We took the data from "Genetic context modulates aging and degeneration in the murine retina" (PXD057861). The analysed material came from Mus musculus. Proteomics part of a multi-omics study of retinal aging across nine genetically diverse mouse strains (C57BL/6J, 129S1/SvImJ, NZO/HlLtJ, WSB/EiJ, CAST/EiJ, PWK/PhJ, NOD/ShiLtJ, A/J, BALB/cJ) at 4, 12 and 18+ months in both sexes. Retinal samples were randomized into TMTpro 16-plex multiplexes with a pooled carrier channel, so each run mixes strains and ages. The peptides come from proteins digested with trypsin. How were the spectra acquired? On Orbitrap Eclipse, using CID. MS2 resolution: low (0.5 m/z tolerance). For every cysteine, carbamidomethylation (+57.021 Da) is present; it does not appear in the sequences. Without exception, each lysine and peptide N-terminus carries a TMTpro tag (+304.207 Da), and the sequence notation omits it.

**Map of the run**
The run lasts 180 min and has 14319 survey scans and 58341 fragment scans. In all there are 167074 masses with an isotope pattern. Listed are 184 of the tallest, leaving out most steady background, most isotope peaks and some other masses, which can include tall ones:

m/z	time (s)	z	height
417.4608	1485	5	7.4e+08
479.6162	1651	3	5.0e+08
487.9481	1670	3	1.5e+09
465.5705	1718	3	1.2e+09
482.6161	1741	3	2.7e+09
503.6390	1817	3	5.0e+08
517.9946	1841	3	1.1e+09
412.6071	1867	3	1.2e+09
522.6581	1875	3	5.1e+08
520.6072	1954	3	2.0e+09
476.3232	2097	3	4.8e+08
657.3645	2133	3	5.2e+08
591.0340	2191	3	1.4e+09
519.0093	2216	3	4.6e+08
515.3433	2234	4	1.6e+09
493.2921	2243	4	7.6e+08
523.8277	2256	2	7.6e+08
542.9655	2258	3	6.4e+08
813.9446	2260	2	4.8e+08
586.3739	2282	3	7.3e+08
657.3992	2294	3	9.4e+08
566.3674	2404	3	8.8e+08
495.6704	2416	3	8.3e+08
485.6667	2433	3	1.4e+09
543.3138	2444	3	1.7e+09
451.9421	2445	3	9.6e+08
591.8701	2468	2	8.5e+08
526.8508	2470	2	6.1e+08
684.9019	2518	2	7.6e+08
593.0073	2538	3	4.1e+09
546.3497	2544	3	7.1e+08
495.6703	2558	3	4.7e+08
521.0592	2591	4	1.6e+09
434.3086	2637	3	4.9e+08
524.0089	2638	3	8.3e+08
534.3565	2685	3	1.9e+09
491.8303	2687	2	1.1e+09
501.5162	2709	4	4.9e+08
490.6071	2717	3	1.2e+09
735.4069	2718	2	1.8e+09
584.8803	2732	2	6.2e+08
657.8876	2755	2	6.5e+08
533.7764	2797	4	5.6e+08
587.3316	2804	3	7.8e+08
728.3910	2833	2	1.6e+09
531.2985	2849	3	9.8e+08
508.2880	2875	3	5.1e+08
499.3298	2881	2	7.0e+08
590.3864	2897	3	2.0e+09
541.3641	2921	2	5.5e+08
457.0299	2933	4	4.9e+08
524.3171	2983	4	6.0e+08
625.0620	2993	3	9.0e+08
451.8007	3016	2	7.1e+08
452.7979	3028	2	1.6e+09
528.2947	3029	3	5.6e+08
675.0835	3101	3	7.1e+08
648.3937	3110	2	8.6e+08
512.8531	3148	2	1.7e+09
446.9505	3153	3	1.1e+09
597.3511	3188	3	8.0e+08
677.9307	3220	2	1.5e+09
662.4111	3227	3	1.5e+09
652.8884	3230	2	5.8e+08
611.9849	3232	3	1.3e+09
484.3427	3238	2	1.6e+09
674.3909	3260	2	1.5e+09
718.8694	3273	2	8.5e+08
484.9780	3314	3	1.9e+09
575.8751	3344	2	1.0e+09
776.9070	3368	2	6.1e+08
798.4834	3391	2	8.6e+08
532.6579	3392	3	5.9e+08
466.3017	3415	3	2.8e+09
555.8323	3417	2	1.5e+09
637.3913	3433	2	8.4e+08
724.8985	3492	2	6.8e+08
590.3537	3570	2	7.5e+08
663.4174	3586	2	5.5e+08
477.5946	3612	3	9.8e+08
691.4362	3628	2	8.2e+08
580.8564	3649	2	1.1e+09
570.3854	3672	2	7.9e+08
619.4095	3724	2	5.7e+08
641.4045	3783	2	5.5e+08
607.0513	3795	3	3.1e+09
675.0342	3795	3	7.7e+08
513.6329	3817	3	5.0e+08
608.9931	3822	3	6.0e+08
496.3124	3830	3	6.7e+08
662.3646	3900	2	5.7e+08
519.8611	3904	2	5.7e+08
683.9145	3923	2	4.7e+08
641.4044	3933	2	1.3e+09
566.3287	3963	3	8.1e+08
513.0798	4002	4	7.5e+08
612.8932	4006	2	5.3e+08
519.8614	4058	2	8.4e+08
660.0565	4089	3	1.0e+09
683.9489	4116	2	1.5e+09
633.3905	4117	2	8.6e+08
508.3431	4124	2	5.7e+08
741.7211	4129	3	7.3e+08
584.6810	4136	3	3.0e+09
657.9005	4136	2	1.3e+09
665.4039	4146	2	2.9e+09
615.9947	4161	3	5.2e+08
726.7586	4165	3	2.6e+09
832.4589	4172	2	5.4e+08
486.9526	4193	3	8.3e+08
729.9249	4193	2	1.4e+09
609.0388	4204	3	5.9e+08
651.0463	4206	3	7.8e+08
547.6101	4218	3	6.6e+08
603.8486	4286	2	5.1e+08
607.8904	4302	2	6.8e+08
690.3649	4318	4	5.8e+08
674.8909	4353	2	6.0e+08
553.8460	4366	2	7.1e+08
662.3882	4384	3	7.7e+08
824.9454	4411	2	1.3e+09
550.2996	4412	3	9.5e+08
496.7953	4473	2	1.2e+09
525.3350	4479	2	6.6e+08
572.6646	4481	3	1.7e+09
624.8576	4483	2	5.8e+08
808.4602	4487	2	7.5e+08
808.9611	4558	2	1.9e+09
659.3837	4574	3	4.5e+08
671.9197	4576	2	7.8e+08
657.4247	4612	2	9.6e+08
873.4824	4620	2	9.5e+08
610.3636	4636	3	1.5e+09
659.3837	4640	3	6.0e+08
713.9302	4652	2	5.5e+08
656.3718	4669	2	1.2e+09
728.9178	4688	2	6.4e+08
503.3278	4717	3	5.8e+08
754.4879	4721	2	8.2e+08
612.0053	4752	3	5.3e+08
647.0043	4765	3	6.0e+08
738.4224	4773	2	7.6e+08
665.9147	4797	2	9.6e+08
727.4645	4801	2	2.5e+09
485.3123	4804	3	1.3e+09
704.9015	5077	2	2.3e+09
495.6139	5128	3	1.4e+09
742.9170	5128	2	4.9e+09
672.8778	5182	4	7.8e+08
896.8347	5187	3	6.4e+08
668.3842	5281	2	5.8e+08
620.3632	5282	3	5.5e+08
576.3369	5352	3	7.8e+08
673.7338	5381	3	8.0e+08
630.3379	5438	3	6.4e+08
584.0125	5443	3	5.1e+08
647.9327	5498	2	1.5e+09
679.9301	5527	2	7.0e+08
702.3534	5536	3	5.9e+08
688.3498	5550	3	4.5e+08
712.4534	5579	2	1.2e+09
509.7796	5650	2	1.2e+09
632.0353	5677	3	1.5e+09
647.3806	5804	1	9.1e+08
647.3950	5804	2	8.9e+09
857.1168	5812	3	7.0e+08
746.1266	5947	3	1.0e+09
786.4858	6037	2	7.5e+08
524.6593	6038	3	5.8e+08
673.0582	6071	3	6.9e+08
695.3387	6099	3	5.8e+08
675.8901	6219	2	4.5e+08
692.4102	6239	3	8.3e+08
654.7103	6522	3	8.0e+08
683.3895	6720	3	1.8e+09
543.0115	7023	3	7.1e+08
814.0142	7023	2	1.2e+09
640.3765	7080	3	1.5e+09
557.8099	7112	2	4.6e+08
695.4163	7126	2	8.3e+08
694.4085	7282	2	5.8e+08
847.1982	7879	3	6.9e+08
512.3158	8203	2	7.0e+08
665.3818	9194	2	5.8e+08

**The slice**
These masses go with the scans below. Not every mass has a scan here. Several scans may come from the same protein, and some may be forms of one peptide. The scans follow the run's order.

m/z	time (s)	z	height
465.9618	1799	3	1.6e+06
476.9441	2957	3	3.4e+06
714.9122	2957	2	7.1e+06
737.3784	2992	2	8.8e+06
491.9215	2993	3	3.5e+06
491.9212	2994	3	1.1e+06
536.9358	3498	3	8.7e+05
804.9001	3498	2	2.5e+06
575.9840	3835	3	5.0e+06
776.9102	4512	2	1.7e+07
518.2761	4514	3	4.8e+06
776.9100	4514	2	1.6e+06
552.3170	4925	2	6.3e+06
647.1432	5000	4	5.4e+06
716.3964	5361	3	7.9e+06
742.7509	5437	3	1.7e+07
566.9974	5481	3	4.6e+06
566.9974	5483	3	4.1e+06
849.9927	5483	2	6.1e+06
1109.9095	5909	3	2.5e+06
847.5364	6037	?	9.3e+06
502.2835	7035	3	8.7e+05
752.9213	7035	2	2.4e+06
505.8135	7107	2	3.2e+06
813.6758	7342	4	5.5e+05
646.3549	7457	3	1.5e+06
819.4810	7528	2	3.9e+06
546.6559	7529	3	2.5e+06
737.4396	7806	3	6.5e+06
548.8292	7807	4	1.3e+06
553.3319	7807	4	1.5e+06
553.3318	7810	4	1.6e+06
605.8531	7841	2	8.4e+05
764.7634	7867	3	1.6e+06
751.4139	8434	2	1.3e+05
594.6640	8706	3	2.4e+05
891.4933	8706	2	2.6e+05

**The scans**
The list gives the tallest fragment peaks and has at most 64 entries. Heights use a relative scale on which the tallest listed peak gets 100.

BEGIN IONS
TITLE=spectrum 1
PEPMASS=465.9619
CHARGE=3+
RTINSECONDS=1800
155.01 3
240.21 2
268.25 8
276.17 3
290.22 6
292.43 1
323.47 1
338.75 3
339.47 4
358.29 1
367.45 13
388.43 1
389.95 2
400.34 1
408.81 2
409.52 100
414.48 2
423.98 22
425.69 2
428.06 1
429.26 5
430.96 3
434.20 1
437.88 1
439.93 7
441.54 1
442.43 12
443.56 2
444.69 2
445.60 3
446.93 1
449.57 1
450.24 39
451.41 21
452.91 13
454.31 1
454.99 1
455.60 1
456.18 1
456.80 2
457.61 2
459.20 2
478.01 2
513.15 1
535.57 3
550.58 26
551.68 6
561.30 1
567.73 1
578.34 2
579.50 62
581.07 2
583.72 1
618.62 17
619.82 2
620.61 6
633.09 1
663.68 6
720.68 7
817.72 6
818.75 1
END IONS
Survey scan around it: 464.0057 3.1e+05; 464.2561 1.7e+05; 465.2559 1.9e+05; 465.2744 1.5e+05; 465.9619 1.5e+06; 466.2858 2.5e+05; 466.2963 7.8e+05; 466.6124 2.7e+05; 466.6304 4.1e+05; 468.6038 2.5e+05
Sequence: HHPGIVK
Reliability: almost certain, 99%
Protein: Aryl-hydrocarbon-interacting protein-like 1 (Aipl1, Q924K1)
Annotation:
y2: 550.58
y3: 663.68
y4: 720.68
y5: 817.72
y5++: 409.52
b1: 442.43
b2: 579.50
b4++: 367.45
b5++: 423.98
a1: 414.48
b1 13C: 443.56
y2 13C: 551.68
y5 13C: 818.75

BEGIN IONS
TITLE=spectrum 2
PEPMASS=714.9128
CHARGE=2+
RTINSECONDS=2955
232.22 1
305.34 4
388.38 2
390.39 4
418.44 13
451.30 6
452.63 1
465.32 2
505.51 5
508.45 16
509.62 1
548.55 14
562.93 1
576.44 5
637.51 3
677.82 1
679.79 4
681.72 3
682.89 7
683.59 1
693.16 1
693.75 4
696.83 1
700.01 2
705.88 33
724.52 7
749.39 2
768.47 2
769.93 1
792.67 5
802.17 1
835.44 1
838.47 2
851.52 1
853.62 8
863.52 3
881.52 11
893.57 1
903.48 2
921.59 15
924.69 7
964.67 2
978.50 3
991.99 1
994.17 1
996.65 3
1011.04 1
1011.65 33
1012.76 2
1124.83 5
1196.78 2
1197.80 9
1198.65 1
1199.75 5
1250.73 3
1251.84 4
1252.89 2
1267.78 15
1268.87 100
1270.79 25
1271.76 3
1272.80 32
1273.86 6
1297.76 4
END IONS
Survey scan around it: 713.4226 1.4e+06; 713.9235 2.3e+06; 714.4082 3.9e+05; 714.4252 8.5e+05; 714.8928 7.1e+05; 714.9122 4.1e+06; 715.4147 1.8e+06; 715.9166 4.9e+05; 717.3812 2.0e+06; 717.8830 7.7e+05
Sequence: LSAESEGK
Reliability: almost certain, 99%
Protein: ABC-type organic anion transporter ABCA8A (Abca8a, Q8K442)
Annotation:
y1: 451.30
y2: 508.45
y3: 637.51
y4: 724.52
y5: 853.62
y6: 924.69
y7: 1011.65
b1: 418.44
b2: 505.51
b3: 576.44
b5: 792.67
b6: 921.59
b7: 978.50
a1: 390.39
a3: 548.55
precursor-H2O++: 705.88
y2 13C: 509.62
y7 13C: 1012.76

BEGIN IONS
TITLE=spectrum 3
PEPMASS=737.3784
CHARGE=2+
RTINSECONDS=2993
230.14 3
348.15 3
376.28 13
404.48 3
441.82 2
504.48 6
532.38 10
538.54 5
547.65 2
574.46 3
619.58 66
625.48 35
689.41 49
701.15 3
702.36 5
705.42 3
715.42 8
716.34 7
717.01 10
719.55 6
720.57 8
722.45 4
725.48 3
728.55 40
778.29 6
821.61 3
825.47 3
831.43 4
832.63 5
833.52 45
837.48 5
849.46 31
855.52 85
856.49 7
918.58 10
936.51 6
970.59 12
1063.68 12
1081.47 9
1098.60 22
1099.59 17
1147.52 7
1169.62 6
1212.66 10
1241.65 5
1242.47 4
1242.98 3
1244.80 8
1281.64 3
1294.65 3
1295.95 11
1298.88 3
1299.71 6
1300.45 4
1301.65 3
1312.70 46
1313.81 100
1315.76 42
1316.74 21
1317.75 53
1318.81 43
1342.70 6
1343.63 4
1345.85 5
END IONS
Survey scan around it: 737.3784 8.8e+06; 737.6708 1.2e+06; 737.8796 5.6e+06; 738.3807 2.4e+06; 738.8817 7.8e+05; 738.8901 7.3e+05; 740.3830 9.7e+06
Sequence: AQDTESYLSR
Reliability: almost certain, 99%
Protein: Isoform 2 of C-terminal-binding protein 2 (Ctbp2, P56546-2) (or a close relative)
Annotation:
y4: 538.54
y5: 625.48
y7: 855.52
y8: 970.59
y9: 1098.60
b1: 376.28
b2: 504.48
b3: 619.58
b4: 720.57
b5: 849.46
b6: 936.51
b8: 1212.66
b9: 1299.71
y7-H2O: 837.48
b4-H2O: 702.36
b5-H2O: 831.43
b5-NH3: 832.63
b6-H2O: 918.58
b9-H2O: 1281.64
a5: 821.61
b7-H2O or y9-NH3: 1081.47
precursor-H2O++: 728.55
y7 13C: 856.49

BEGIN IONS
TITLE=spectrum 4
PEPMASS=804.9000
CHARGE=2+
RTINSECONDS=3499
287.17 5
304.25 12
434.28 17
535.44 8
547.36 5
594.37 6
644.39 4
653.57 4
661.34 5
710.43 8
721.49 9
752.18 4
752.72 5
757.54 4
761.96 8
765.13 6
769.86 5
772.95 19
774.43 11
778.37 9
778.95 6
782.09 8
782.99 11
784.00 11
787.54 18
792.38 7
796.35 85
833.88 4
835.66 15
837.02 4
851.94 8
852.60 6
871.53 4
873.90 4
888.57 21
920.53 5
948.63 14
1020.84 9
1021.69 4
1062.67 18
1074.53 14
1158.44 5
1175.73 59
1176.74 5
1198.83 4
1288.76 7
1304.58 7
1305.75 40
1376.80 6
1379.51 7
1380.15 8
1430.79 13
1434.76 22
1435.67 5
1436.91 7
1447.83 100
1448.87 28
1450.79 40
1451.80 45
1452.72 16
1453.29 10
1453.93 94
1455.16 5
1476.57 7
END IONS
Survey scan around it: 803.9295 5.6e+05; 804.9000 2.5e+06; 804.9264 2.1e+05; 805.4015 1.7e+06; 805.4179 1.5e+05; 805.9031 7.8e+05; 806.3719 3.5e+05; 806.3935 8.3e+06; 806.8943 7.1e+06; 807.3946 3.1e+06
Sequence: ETWNLNNEER
Reliability: almost certain, 99%
Protein: Aryl-hydrocarbon-interacting protein-like 1 (Aipl1, Q924K1)
Annotation:
y2: 304.25
y4: 547.36
y5: 661.34
y6: 774.43
y7: 888.57
y8: 1074.53
y9: 1175.73
b1: 434.28
b2: 535.44
b3: 721.49
b4: 835.66
b5: 948.63
b6: 1062.67
b7: 1176.74
b8: 1305.75
b9: 1434.76
y2-NH3: 287.17
y5-NH3: 644.39
y6-NH3: 757.54
y7-NH3: 871.53
b8-NH3: 1288.76
a5: 920.53
precursor-H2O++: 796.35
b9 13C: 1435.67

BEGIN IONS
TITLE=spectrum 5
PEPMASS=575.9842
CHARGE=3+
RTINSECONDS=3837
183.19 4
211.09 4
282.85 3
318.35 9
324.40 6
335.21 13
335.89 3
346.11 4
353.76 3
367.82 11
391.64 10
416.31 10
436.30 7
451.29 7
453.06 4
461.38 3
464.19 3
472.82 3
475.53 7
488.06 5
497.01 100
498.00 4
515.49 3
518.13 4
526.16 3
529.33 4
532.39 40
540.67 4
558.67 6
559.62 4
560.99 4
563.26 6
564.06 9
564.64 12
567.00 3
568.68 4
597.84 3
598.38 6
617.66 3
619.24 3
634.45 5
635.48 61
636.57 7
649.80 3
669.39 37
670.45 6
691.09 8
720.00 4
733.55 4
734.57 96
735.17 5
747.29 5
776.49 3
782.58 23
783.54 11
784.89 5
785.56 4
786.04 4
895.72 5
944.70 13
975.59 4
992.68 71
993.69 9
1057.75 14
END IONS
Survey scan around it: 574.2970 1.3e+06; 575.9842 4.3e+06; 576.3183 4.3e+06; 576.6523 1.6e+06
Sequence: MQAVPLLHGEGNR
Reliability: almost certain, 99%
Protein: Aryl-hydrocarbon-interacting protein-like 1 (Aipl1, Q924K1)
Annotation:
y5: 532.39
y6: 669.39
y6++: 335.21
y7: 782.58
y7++: 391.64
y8: 895.72
y9: 992.68
y9++: 497.01
b1: 436.30
b2: 564.64
b3: 635.48
b3++: 318.35
b4: 734.57
b4++: 367.82
b5++: 416.31
b6: 944.70
b7: 1057.75
b10++: 691.09
y9-NH3: 975.59
b3 13C: 636.57
y6 13C: 670.45
y7 13C: 783.54
y9 13C: 993.69

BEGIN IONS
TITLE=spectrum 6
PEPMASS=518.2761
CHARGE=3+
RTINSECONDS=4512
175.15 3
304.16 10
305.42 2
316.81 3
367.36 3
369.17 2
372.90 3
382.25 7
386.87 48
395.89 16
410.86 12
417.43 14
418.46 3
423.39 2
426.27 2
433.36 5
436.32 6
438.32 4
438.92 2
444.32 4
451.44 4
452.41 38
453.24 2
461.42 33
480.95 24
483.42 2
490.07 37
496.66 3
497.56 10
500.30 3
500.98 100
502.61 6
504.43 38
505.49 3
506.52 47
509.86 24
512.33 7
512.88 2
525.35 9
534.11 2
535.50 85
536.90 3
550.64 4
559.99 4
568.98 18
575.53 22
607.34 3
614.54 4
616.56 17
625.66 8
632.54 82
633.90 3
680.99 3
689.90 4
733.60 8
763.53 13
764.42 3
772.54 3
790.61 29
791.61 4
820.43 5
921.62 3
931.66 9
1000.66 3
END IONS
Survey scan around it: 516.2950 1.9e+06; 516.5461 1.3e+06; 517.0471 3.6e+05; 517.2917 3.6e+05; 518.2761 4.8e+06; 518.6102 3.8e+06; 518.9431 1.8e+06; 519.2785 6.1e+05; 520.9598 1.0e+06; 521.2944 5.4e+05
Sequence: MVPTGMGASLER
Reliability: almost certain, 99%
Protein: Heterogeneous nuclear ribonucleoprotein M (Hnrnpm, Q9D0E1)
Annotation:
y2: 304.16
y3: 417.43
y4: 504.43
y5: 575.53
y7: 763.53
y7++: 382.25
y8++: 410.86
y10++: 509.86
b1: 436.32
b2: 535.50
b4: 733.60
b5: 790.61
b5++: 395.89
b7++: 490.07
b8++: 525.35
b9++: 568.98
b10++: 625.66
y10-H2O: 1000.66
y10-H2O++: 500.98
b5-H2O: 772.54
b7-H2O++: 480.95
b10-H2O++: 616.56
b11-H2O++: 680.99
b6-H2O++ or y9-H2O++: 452.41
y9++ or b6++: 461.42
y6 or b3: 632.54
y3 13C: 418.46
y4 13C: 505.49
y7 13C: 764.42
b5 13C: 791.61

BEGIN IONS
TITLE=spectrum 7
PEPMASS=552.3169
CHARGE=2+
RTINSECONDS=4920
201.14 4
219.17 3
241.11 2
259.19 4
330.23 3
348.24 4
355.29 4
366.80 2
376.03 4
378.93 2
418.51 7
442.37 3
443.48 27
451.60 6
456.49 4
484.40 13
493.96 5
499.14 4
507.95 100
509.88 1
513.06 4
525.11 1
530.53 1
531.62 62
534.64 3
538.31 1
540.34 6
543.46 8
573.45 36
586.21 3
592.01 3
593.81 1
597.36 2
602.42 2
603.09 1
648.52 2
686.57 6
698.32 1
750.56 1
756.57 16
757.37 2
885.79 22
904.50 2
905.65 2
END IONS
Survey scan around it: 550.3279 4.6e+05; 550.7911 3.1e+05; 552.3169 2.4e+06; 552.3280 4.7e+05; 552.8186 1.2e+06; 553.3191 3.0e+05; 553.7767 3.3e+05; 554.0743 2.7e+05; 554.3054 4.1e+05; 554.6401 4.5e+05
Sequence: LLPQEEA
Reliability: highly likely, 90%
Protein: ABC-type organic anion transporter ABCA8A (Abca8a, Q8K442) (or a close relative)
Annotation:
y2: 219.17
y3: 348.24
y5: 573.45
y6: 686.57
b1: 418.51
b2: 531.62
b4: 756.57
b5: 885.79
y3-H2O: 330.23
precursor-H2O++: 543.46
b4 13C: 757.37

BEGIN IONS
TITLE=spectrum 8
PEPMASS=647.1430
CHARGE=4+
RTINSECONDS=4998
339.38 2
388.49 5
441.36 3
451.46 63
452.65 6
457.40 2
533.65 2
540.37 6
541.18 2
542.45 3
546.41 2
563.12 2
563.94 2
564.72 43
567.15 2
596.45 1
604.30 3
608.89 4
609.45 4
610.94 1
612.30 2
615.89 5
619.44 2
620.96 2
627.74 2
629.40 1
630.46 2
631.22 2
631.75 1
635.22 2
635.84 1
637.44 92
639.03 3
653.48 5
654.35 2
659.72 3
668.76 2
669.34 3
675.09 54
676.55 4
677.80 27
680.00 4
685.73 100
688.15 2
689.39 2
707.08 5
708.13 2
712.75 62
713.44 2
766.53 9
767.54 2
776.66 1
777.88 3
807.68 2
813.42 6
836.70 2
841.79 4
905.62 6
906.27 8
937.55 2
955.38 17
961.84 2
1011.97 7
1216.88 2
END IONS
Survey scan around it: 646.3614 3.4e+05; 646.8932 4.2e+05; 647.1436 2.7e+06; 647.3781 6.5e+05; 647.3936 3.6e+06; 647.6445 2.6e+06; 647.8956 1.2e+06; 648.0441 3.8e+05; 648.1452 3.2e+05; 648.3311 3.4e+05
Sequence: MITGETKPSAGQVLLK
Reliability: almost certain, 99%
Protein: ABC-type organic anion transporter ABCA8A (Abca8a, Q8K442)
Annotation:
y1: 451.46
y2: 564.72
y3: 677.80
b5: 836.70
b7++: 685.73
b9++: 777.88
b10++: 813.42
b11++: 841.79
b12++: 905.62
b13++: 955.38
b14++: 1011.97
y3-H2O: 659.72
y1 13C: 452.65

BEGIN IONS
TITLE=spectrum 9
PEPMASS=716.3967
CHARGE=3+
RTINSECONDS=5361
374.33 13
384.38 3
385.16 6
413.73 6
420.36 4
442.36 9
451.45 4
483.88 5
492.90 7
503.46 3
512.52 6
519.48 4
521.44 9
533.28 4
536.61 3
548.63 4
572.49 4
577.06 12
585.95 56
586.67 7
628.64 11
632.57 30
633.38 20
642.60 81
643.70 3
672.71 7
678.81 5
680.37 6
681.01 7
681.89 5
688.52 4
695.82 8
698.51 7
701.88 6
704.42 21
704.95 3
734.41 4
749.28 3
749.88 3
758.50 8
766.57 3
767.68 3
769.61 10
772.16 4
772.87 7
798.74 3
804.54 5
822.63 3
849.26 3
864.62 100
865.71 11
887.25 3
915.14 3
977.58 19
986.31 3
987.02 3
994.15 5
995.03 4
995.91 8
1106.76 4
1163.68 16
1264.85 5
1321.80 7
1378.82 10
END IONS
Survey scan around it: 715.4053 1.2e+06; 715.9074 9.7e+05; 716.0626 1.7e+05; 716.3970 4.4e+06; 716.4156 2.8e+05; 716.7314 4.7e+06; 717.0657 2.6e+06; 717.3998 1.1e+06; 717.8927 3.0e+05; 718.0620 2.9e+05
Sequence: TILHGGTGELPSFITGSR
Reliability: almost certain, 99%
Protein: Aryl-hydrocarbon-interacting protein-like 1 (Aipl1, Q924K1)
Annotation:
y4: 420.36
y7++: 384.38
y9: 977.58
y10: 1106.76
y11: 1163.68
y12: 1264.85
y13: 1321.80
y14: 1378.82
y15++: 758.50
b2: 519.48
b3: 632.57
b4: 769.61
b6++: 442.36
b7++: 492.90
b8++: 521.44
b9++: 585.95
b10++: 642.60
b15++: 915.14
b9-H2O++: 577.06
y8 or b14++: 864.62

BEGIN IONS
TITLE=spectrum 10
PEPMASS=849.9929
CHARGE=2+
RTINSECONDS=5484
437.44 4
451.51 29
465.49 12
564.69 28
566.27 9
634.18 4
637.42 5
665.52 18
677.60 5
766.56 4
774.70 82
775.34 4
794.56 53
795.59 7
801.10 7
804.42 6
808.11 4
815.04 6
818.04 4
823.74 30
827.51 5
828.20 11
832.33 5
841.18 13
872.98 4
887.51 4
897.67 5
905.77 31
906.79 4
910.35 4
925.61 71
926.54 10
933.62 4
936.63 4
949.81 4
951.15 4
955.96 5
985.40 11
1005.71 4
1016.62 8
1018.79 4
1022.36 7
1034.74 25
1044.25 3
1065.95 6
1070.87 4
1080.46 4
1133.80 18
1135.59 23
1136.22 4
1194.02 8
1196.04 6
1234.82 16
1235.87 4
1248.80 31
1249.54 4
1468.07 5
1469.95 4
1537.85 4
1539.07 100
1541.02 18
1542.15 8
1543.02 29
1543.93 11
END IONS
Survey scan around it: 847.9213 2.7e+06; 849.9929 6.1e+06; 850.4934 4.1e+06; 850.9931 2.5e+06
Sequence: CTVEMPILK
Reliability: almost certain, 99%
Protein: Isoform 2 of C-terminal-binding protein 2 (Ctbp2, P56546-2) (or a close relative)
Annotation:
y1: 451.51
y2: 564.69
y3: 677.60
y4: 774.70
y5: 905.77
y6: 1034.74
y7: 1133.80
y8: 1234.82
b1: 465.49
b2: 566.27
b3: 665.52
b4: 794.56
b5: 925.61
b7: 1135.59
b8: 1248.80
a1: 437.44
a3: 637.42
a4: 766.56
a5: 897.67
precursor-H2O++: 841.18
b4 13C: 795.59
y5 13C: 906.79
b5 13C: 926.54
y8 13C: 1235.87

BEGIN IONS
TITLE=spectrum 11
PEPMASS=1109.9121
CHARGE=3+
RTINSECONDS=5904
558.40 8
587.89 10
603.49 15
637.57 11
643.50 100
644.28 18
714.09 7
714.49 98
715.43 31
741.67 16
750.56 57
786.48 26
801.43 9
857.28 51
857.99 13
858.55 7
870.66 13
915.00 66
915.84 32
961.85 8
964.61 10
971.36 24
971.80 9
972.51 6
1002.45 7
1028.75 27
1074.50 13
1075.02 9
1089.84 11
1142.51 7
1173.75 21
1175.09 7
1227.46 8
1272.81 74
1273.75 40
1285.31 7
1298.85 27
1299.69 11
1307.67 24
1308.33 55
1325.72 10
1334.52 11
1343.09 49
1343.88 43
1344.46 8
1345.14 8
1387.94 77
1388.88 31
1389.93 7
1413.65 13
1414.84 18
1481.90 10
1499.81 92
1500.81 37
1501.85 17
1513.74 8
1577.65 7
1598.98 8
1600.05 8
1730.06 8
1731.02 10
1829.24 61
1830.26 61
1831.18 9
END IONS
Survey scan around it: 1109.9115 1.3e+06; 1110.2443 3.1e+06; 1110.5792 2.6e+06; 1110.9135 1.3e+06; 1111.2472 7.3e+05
Sequence: QVAPTCLVVDPSSAVPTENSTGVAPGSLNR
Reliability: highly likely, 90%
Protein: Isoform 2 of C-terminal-binding protein 2 (Ctbp2, P56546-2)
Annotation:
y6: 643.50
y7: 714.49
y15: 1499.81
y15++: 750.56
y16: 1598.98
y20++: 971.36
y21++: 1028.75
b3: 603.49
b5: 801.43
b8: 1173.75
b9: 1272.81
b10: 1387.94
b12++: 786.48
b14: 1730.06
b15++: 915.00
b23++: 1307.67
b24++: 1343.09
b29++: 1577.65
y15-H2O++: 741.67
y24-H2O++: 1175.09
b23-H2O++: 1298.85
b24-H2O++: 1334.52
y9 or y18-NH3++: 870.66
y7 13C: 715.43
b9 13C: 1273.75
b10 13C: 1388.88
y15 13C: 1500.81
y16 13C: 1600.05

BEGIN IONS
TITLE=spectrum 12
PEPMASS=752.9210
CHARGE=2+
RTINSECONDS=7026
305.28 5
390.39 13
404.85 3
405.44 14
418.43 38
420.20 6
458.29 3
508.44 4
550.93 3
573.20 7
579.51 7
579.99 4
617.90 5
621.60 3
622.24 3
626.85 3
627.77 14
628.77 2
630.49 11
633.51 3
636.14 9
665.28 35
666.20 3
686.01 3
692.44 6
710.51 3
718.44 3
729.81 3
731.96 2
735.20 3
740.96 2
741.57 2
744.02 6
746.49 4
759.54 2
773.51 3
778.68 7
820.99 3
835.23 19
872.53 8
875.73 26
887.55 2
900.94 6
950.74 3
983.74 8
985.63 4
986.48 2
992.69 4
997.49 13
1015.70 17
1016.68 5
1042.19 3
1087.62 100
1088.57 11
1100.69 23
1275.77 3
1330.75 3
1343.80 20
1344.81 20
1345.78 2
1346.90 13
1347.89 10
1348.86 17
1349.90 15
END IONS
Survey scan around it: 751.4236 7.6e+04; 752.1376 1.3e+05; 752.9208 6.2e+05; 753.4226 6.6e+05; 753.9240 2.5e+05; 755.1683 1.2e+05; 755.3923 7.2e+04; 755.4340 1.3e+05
Sequence: IPDEIIDMVR
Reliability: almost certain, 99%
Protein: U6 snRNA-associated Sm-like protein LSm4 (Lsm4, Q9QXA5)
Annotation:
y3: 405.44
y5: 633.51
y6: 746.49
y7: 875.73
y9: 1087.62
b1: 418.43
b3: 630.49
b4: 759.54
b5: 872.53
b6: 985.63
b7: 1100.69
b9: 1330.75
b4-H2O: 741.57
a1: 390.39
precursor-H2O++: 744.02
b6 13C: 986.48
y9 13C: 1088.57

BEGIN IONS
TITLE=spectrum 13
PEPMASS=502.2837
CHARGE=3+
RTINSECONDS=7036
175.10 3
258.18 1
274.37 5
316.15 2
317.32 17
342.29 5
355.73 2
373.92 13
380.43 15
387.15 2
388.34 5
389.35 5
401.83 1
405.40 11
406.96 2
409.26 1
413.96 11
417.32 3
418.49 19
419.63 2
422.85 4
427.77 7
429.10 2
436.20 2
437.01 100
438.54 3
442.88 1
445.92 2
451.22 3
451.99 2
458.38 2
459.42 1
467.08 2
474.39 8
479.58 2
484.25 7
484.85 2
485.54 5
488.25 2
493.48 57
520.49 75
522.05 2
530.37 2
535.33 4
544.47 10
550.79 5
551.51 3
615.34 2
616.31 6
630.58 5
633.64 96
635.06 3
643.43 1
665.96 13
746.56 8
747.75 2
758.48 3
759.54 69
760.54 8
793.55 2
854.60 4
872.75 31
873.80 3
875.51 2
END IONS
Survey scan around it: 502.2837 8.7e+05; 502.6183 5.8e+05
Same neutral mass as scan 12, in a different charge state and at about the same time. Shared peaks include that scan's b1, b3, b4, b5, y3, y5 and y6.
Sequence: IPDEIIDMVR
Reliability: almost certain, 99%
Protein: U6 snRNA-associated Sm-like protein LSm4 (Lsm4, Q9QXA5)
Annotation:
y2: 274.37
y3: 405.40
y4: 520.49
y5: 633.64
y5++: 317.32
y6: 746.56
y6++: 373.92
y7++: 438.54
y9++: 544.47
b1: 418.49
b3: 630.58
b4: 759.54
b4++: 380.43
b5: 872.75
b5++: 437.01
b6++: 493.48
b9++: 665.96
y3-NH3: 388.34
b1 13C: 419.63
y6 13C: 747.75
b4 13C: 760.54
b5 13C: 873.80

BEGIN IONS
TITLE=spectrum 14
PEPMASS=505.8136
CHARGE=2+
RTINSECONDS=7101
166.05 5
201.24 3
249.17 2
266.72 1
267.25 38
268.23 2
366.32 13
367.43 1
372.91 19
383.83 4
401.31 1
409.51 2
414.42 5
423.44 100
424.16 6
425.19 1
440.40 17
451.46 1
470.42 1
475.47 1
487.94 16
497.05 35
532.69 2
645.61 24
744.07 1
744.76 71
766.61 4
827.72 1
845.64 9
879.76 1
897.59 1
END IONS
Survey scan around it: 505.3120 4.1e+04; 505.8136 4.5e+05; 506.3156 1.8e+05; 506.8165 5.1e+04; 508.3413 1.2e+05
Sequence: GIGIVTF
Reliability: almost certain, 99%
Protein: Heterogeneous nuclear ribonucleoprotein M (Hnrnpm, Q9D0E1)
Annotation:
y1: 166.05
y2: 267.25
y3: 366.32
b4: 645.61
b5: 744.76
b6: 845.64
precursor-H2O++: 497.05
y3 13C: 367.43

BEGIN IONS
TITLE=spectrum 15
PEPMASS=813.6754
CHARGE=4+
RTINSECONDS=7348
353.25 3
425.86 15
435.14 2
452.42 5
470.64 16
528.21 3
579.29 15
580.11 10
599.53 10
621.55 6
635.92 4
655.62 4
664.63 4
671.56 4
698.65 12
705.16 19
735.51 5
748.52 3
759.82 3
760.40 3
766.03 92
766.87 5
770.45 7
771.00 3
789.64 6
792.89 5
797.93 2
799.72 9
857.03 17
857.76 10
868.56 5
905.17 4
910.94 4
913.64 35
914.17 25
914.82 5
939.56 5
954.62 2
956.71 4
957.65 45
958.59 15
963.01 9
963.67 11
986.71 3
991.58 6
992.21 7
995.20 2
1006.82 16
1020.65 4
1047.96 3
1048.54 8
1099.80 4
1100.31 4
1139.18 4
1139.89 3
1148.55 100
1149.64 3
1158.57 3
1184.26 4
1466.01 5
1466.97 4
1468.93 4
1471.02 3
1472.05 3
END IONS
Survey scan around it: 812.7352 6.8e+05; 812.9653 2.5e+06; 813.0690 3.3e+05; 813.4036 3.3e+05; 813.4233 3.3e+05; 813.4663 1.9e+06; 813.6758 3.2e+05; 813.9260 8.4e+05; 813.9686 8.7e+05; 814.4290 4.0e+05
Sequence: FFVTSAPWSVIDQQAIHPELNGATYR
Reliability: almost certain, 99%
Protein: Isoform 2 of C-terminal-binding protein 2 (Ctbp2, P56546-2) (or a close relative)
Annotation:
y9: 1020.65
y10++: 579.29
y13++: 735.51
y15++: 857.03
y16++: 913.64
y17++: 963.01
y18++: 1006.82
y19++: 1099.80
y20++: 1148.55
y20+++: 766.03
b1: 452.42
b2: 599.53
b3: 698.65
b6: 957.65
b16++: 1048.54
b5-H2O: 868.56
b4 or y14++: 799.72
b6 13C: 958.59

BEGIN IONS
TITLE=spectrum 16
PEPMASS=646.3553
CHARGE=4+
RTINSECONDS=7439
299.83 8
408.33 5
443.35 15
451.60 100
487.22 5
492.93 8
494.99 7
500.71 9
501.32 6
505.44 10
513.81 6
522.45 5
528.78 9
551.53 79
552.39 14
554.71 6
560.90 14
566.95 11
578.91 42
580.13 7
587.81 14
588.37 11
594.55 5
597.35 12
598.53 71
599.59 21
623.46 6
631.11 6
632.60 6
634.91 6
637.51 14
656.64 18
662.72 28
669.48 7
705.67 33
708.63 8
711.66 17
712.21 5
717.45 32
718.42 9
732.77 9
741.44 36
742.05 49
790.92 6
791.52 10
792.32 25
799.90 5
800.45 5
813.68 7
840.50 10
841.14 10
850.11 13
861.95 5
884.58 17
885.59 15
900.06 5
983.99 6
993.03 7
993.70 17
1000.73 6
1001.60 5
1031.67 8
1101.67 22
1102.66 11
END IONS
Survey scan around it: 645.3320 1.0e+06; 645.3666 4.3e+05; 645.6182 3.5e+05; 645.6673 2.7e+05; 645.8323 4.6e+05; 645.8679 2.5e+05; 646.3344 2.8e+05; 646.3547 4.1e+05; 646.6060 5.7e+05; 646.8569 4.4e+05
Sequence: LSPDPWTPETGLVTDAFK
Reliability: almost certain, 99%
Protein: Fatty acid CoA ligase Acsl3 (Acsl3, Q9CZW4)
Annotation:
y2: 598.53
y2++: 299.83
y3: 669.48
y5: 885.59
y5++: 443.35
y6++: 492.93
y11++: 741.44
y12++: 792.32
b2: 505.44
b4: 717.45
b6: 1000.73
b7: 1101.67
b7++: 551.53
b12++: 799.90
b14++: 900.06
b16++: 993.03
b13-H2O++: 840.50
y2 13C: 599.59
b4 13C: 718.42
b6 13C: 1001.60
b7 13C: 1102.66

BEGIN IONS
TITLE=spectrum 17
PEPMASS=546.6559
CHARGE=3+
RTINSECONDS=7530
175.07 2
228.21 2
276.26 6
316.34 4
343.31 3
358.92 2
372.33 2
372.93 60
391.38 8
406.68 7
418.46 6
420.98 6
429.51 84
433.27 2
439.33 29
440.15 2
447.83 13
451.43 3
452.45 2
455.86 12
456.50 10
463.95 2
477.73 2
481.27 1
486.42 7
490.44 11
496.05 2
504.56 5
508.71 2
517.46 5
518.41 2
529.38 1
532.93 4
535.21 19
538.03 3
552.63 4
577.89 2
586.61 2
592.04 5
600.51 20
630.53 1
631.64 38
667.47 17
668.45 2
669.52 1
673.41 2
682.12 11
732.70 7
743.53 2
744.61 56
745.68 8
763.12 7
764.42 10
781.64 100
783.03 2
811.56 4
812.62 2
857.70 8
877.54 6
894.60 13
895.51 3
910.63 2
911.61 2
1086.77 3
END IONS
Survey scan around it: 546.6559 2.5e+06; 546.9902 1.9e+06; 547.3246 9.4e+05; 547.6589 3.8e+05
Sequence: IVNLLNDLYTR
Reliability: almost certain, 99%
Protein: Guanylate cyclase soluble subunit beta-1 (Gucy1b1, O54865)
Annotation:
y2: 276.26
y3: 439.33
y5: 667.47
y6: 781.64
y6++: 391.38
y7: 894.60
y7++: 447.83
y8++: 504.56
b1: 418.46
b2: 517.46
b3: 631.64
b4: 744.61
b4++: 372.93
b5: 857.70
b5++: 429.51
b6++: 486.42
b7: 1086.77
b8++: 600.51
b9++: 682.12
b10++: 732.70
y6-NH3: 764.42
y7-NH3: 877.54
b7-H2O++: 535.21
y3 13C: 440.15
b2 13C: 518.41
y5 13C: 668.45
b4 13C: 745.68
y7 13C: 895.51

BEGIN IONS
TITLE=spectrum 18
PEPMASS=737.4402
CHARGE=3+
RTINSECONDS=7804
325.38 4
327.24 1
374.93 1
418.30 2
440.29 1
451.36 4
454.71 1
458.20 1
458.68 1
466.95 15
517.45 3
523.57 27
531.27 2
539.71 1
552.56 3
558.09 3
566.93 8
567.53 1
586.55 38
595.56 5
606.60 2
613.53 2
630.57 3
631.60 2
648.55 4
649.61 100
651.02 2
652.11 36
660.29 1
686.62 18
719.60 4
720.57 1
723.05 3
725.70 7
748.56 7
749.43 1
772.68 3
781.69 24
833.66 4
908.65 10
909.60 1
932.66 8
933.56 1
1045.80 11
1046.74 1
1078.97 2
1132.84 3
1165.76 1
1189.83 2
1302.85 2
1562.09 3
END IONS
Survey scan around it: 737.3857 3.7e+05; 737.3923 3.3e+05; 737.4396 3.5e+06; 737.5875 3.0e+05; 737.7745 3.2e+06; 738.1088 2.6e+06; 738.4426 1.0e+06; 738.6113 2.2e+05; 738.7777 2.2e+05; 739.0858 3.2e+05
Sequence: STLLNVLSGLCVPTK
Reliability: almost certain, 99%
Protein: ABC-type organic anion transporter ABCA8A (Abca8a, Q8K442)
Annotation:
y1: 451.36
y2: 552.56
y3: 649.61
y3++: 325.38
y4: 748.56
y5: 908.65
y8: 1165.76
b4: 719.60
b5: 833.66
b6: 932.66
b6++: 466.95
b7: 1045.80
b7++: 523.57
b8: 1132.84
b8++: 566.93
b9: 1189.83
b9++: 595.56
b10: 1302.85
b10++: 652.11
b12: 1562.09
b12++: 781.69
b8-H2O++: 558.09
b9-H2O++: 586.55
b11-H2O++: 723.05
b12-H2O++: 772.68
b4 13C: 720.57
y4 13C: 749.43
y5 13C: 909.60
b6 13C: 933.56
b7 13C: 1046.74

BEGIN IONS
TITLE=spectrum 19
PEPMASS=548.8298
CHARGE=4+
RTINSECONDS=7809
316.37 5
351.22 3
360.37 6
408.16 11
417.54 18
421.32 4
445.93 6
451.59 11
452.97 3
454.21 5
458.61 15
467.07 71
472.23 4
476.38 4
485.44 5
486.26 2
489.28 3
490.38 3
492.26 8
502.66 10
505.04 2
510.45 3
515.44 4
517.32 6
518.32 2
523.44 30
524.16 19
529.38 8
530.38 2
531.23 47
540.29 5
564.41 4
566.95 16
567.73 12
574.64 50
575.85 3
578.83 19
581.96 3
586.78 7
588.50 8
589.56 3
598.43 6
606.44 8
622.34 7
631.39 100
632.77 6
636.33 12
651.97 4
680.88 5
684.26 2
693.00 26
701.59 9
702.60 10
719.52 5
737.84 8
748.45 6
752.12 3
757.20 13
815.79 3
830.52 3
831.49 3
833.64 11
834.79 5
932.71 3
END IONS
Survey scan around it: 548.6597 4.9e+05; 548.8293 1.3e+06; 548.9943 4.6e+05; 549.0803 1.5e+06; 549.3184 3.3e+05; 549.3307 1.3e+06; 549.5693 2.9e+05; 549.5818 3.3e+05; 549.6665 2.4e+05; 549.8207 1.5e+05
Sequence: no reliable match

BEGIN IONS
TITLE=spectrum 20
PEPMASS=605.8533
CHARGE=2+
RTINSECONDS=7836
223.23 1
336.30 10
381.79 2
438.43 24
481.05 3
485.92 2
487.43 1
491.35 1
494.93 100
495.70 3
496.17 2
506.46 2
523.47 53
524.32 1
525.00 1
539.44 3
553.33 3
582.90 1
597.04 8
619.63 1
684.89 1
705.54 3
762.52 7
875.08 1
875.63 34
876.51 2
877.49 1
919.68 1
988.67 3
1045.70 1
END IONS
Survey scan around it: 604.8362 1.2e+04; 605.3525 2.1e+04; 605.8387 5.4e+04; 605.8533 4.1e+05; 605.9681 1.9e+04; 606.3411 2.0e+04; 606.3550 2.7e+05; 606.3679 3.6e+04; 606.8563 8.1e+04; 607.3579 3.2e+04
Sequence: GETLGLIGF
Reliability: almost certain, 99%
Protein: Isoform 2 of C-terminal-binding protein 2 (Ctbp2, P56546-2) (or a close relative)
Annotation:
y2: 223.23
y3: 336.30
b2: 491.35
b4: 705.54
b5: 762.52
b6: 875.63
b7: 988.67
b8: 1045.70
precursor-H2O++: 597.04
b6 13C: 876.51

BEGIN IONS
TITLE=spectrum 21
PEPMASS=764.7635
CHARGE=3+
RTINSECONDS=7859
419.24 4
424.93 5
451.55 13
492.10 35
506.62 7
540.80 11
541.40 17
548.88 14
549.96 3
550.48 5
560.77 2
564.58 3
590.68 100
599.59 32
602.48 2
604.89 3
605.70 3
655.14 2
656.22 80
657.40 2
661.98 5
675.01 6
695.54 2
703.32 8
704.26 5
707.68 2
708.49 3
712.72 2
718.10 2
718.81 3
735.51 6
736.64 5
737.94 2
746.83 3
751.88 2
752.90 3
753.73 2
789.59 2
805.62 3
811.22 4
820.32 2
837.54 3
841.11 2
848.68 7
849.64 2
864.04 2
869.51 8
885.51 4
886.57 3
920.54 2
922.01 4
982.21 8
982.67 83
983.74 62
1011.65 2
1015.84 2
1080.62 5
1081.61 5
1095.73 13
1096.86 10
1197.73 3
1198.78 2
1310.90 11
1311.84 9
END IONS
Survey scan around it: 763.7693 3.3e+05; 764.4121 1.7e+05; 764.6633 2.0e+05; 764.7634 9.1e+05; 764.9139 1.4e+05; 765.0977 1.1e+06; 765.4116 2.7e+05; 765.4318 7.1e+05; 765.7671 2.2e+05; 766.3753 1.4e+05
Sequence: TDTLLYSVLPPSVANELR
Reliability: highly likely, 90%
Protein: Guanylate cyclase soluble subunit beta-1 (Gucy1b1, O54865)
Annotation:
y5: 602.48
y8: 885.51
y9: 982.67
y9++: 492.10
y10: 1095.73
b4: 735.51
b5: 848.68
b6: 1011.65
b8: 1197.73
b8++: 599.59
b9: 1310.90
b9++: 656.22
b5 13C: 849.64
y9 13C: 983.74
y10 13C: 1096.86
b8 13C: 1198.78
b9 13C: 1311.84

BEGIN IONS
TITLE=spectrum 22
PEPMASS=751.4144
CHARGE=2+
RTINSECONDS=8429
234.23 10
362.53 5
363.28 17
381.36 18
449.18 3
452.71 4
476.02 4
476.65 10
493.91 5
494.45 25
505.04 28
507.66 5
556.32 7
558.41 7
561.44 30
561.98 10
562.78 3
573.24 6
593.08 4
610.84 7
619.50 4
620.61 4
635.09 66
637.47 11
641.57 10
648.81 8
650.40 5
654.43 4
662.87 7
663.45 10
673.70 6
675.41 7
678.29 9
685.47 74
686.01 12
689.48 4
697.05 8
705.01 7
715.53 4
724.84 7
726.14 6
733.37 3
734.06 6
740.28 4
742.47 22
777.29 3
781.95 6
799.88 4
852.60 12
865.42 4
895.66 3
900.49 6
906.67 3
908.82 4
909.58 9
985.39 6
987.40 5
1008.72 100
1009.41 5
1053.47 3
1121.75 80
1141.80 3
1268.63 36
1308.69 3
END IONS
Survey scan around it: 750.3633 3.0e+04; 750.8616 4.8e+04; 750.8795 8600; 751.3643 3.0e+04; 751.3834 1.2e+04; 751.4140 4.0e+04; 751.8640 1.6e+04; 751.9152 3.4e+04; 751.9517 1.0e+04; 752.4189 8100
Sequence: FSDVVGVIFTN
Reliability: almost certain, 99%
Protein: ABC-type organic anion transporter ABCA8A (Abca8a, Q8K442)
Annotation:
y2: 234.23
y3: 381.36
y4: 494.45
y6: 650.40
b3: 654.43
b5: 852.60
b6: 909.58
b7: 1008.72
b8: 1121.75
y3-H2O: 363.28
b3-NH3: 637.47
precursor-H2O++: 742.47

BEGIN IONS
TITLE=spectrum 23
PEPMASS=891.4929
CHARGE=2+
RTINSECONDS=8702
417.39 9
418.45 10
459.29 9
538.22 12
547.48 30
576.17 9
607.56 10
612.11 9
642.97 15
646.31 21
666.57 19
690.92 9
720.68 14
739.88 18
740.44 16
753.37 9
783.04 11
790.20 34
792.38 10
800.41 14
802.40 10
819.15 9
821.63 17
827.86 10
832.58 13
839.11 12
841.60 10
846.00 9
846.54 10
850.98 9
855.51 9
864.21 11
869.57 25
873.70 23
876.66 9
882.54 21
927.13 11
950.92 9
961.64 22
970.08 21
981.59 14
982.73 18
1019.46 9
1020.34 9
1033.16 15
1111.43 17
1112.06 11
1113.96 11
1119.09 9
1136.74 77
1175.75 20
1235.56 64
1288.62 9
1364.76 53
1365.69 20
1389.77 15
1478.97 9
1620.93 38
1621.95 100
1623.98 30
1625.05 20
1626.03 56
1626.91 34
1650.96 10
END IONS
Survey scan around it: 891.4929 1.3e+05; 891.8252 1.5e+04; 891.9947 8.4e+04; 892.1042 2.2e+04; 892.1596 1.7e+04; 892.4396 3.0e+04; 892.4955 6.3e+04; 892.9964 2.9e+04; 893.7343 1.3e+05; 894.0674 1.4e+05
Sequence: LEVWETLLTSMR
Reliability: almost certain, 99%
Protein: Aryl-hydrocarbon-interacting protein-like 1 (Aipl1, Q924K1)
Annotation:
y5: 607.56
y6: 720.68
y7: 821.63
y9: 1136.74
y10: 1235.56
y11: 1364.76
b1: 418.45
b2: 547.48
b3: 646.31
b4: 832.58
b5: 961.64
b7: 1175.75
b9: 1389.77
precursor-H2O++: 882.54
y11 13C: 1365.69

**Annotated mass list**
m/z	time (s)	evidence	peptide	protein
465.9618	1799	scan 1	HHPGIVK	Aipl1
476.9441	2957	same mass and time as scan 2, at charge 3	LSAESEGK	Abca8a
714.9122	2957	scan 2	LSAESEGK	Abca8a
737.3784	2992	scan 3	AQDTESYLSR	Ctbp2 (or a close relative)
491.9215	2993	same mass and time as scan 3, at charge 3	AQDTESYLSR	Ctbp2 (or a close relative)
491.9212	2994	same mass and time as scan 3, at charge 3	AQDTESYLSR	Ctbp2 (or a close relative)
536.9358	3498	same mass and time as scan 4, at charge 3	ETWNLNNEER	Aipl1
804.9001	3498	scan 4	ETWNLNNEER	Aipl1
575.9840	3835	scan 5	MQAVPLLHGEGNR	Aipl1
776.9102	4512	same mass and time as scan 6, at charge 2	MVPTGMGASLER	Hnrnpm
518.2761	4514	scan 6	MVPTGMGASLER	Hnrnpm
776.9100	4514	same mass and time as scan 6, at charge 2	MVPTGMGASLER	Hnrnpm
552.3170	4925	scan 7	LLPQEEA	Abca8a (or a close relative)
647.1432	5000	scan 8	MITGETKPSAGQVLLK	Abca8a
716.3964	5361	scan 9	TILHGGTGELPSFITGSR	Aipl1
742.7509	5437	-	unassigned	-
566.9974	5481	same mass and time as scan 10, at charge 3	CTVEMPILK	Ctbp2 (or a close relative)
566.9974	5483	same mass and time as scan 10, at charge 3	CTVEMPILK	Ctbp2 (or a close relative)
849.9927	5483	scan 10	CTVEMPILK	Ctbp2 (or a close relative)
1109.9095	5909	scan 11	QVAPTCLVVDPSSAVPTENSTGVAPGSLNR	Ctbp2
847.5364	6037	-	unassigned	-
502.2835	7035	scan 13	IPDEIIDMVR	Lsm4
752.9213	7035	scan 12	IPDEIIDMVR	Lsm4
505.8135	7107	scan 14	GIGIVTF	Hnrnpm
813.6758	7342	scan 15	FFVTSAPWSVIDQQAIHPELNGATYR	Ctbp2 (or a close relative)
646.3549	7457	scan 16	LSPDPWTPETGLVTDAFK	Acsl3
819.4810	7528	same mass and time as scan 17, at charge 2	IVNLLNDLYTR	Gucy1b1
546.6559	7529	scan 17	IVNLLNDLYTR	Gucy1b1
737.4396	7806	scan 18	STLLNVLSGLCVPTK	Abca8a
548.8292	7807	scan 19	unassigned	-
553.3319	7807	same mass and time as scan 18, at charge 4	STLLNVLSGLCVPTK	Abca8a
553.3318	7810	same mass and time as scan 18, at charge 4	STLLNVLSGLCVPTK	Abca8a
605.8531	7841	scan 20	GETLGLIGF	Ctbp2 (or a close relative)
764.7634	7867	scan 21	TDTLLYSVLPPSVANELR	Gucy1b1
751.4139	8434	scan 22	FSDVVGVIFTN	Abca8a
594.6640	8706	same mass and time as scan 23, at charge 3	LEVWETLLTSMR	Aipl1
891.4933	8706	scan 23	LEVWETLLTSMR	Aipl1

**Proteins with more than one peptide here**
- Scans 1, 4, 5, 9 and 23: 5 peptides of Aryl-hydrocarbon-interacting protein-like 1 (Aipl1, Q924K1). These scans cover residues 15-32, 69-80, 165-187 and 259-265 of its 328 residues.
- Scans 2, 7, 8, 18 and 22: 5 peptides of ABC-type organic anion transporter ABCA8A (Abca8a, Q8K442). These scans cover residues 121-131, 521-535, 736-743, 1334-1349 and 1614-1620 of its 1620 residues. 1 of the peptides could also come from a close relative.
- Scans 3, 10, 11, 15 and 20: 5 peptides of Isoform 2 of C-terminal-binding protein 2 (Ctbp2, P56546-2). These scans cover residues 55-64, 220-249, 587-595, 723-731 and 904-929 of its 988 residues. 4 of the peptides could also come from a close relative.
- Scans 6 and 14: 2 peptides of Heterogeneous nuclear ribonucleoprotein M (Hnrnpm, Q9D0E1). These scans cover residues 244-250 and 531-542 of its 729 residues.
- Scans 17 and 21: 2 peptides of Guanylate cyclase soluble subunit beta-1 (Gucy1b1, O54865). These scans cover residues 390-407 and 446-456 of its 620 residues.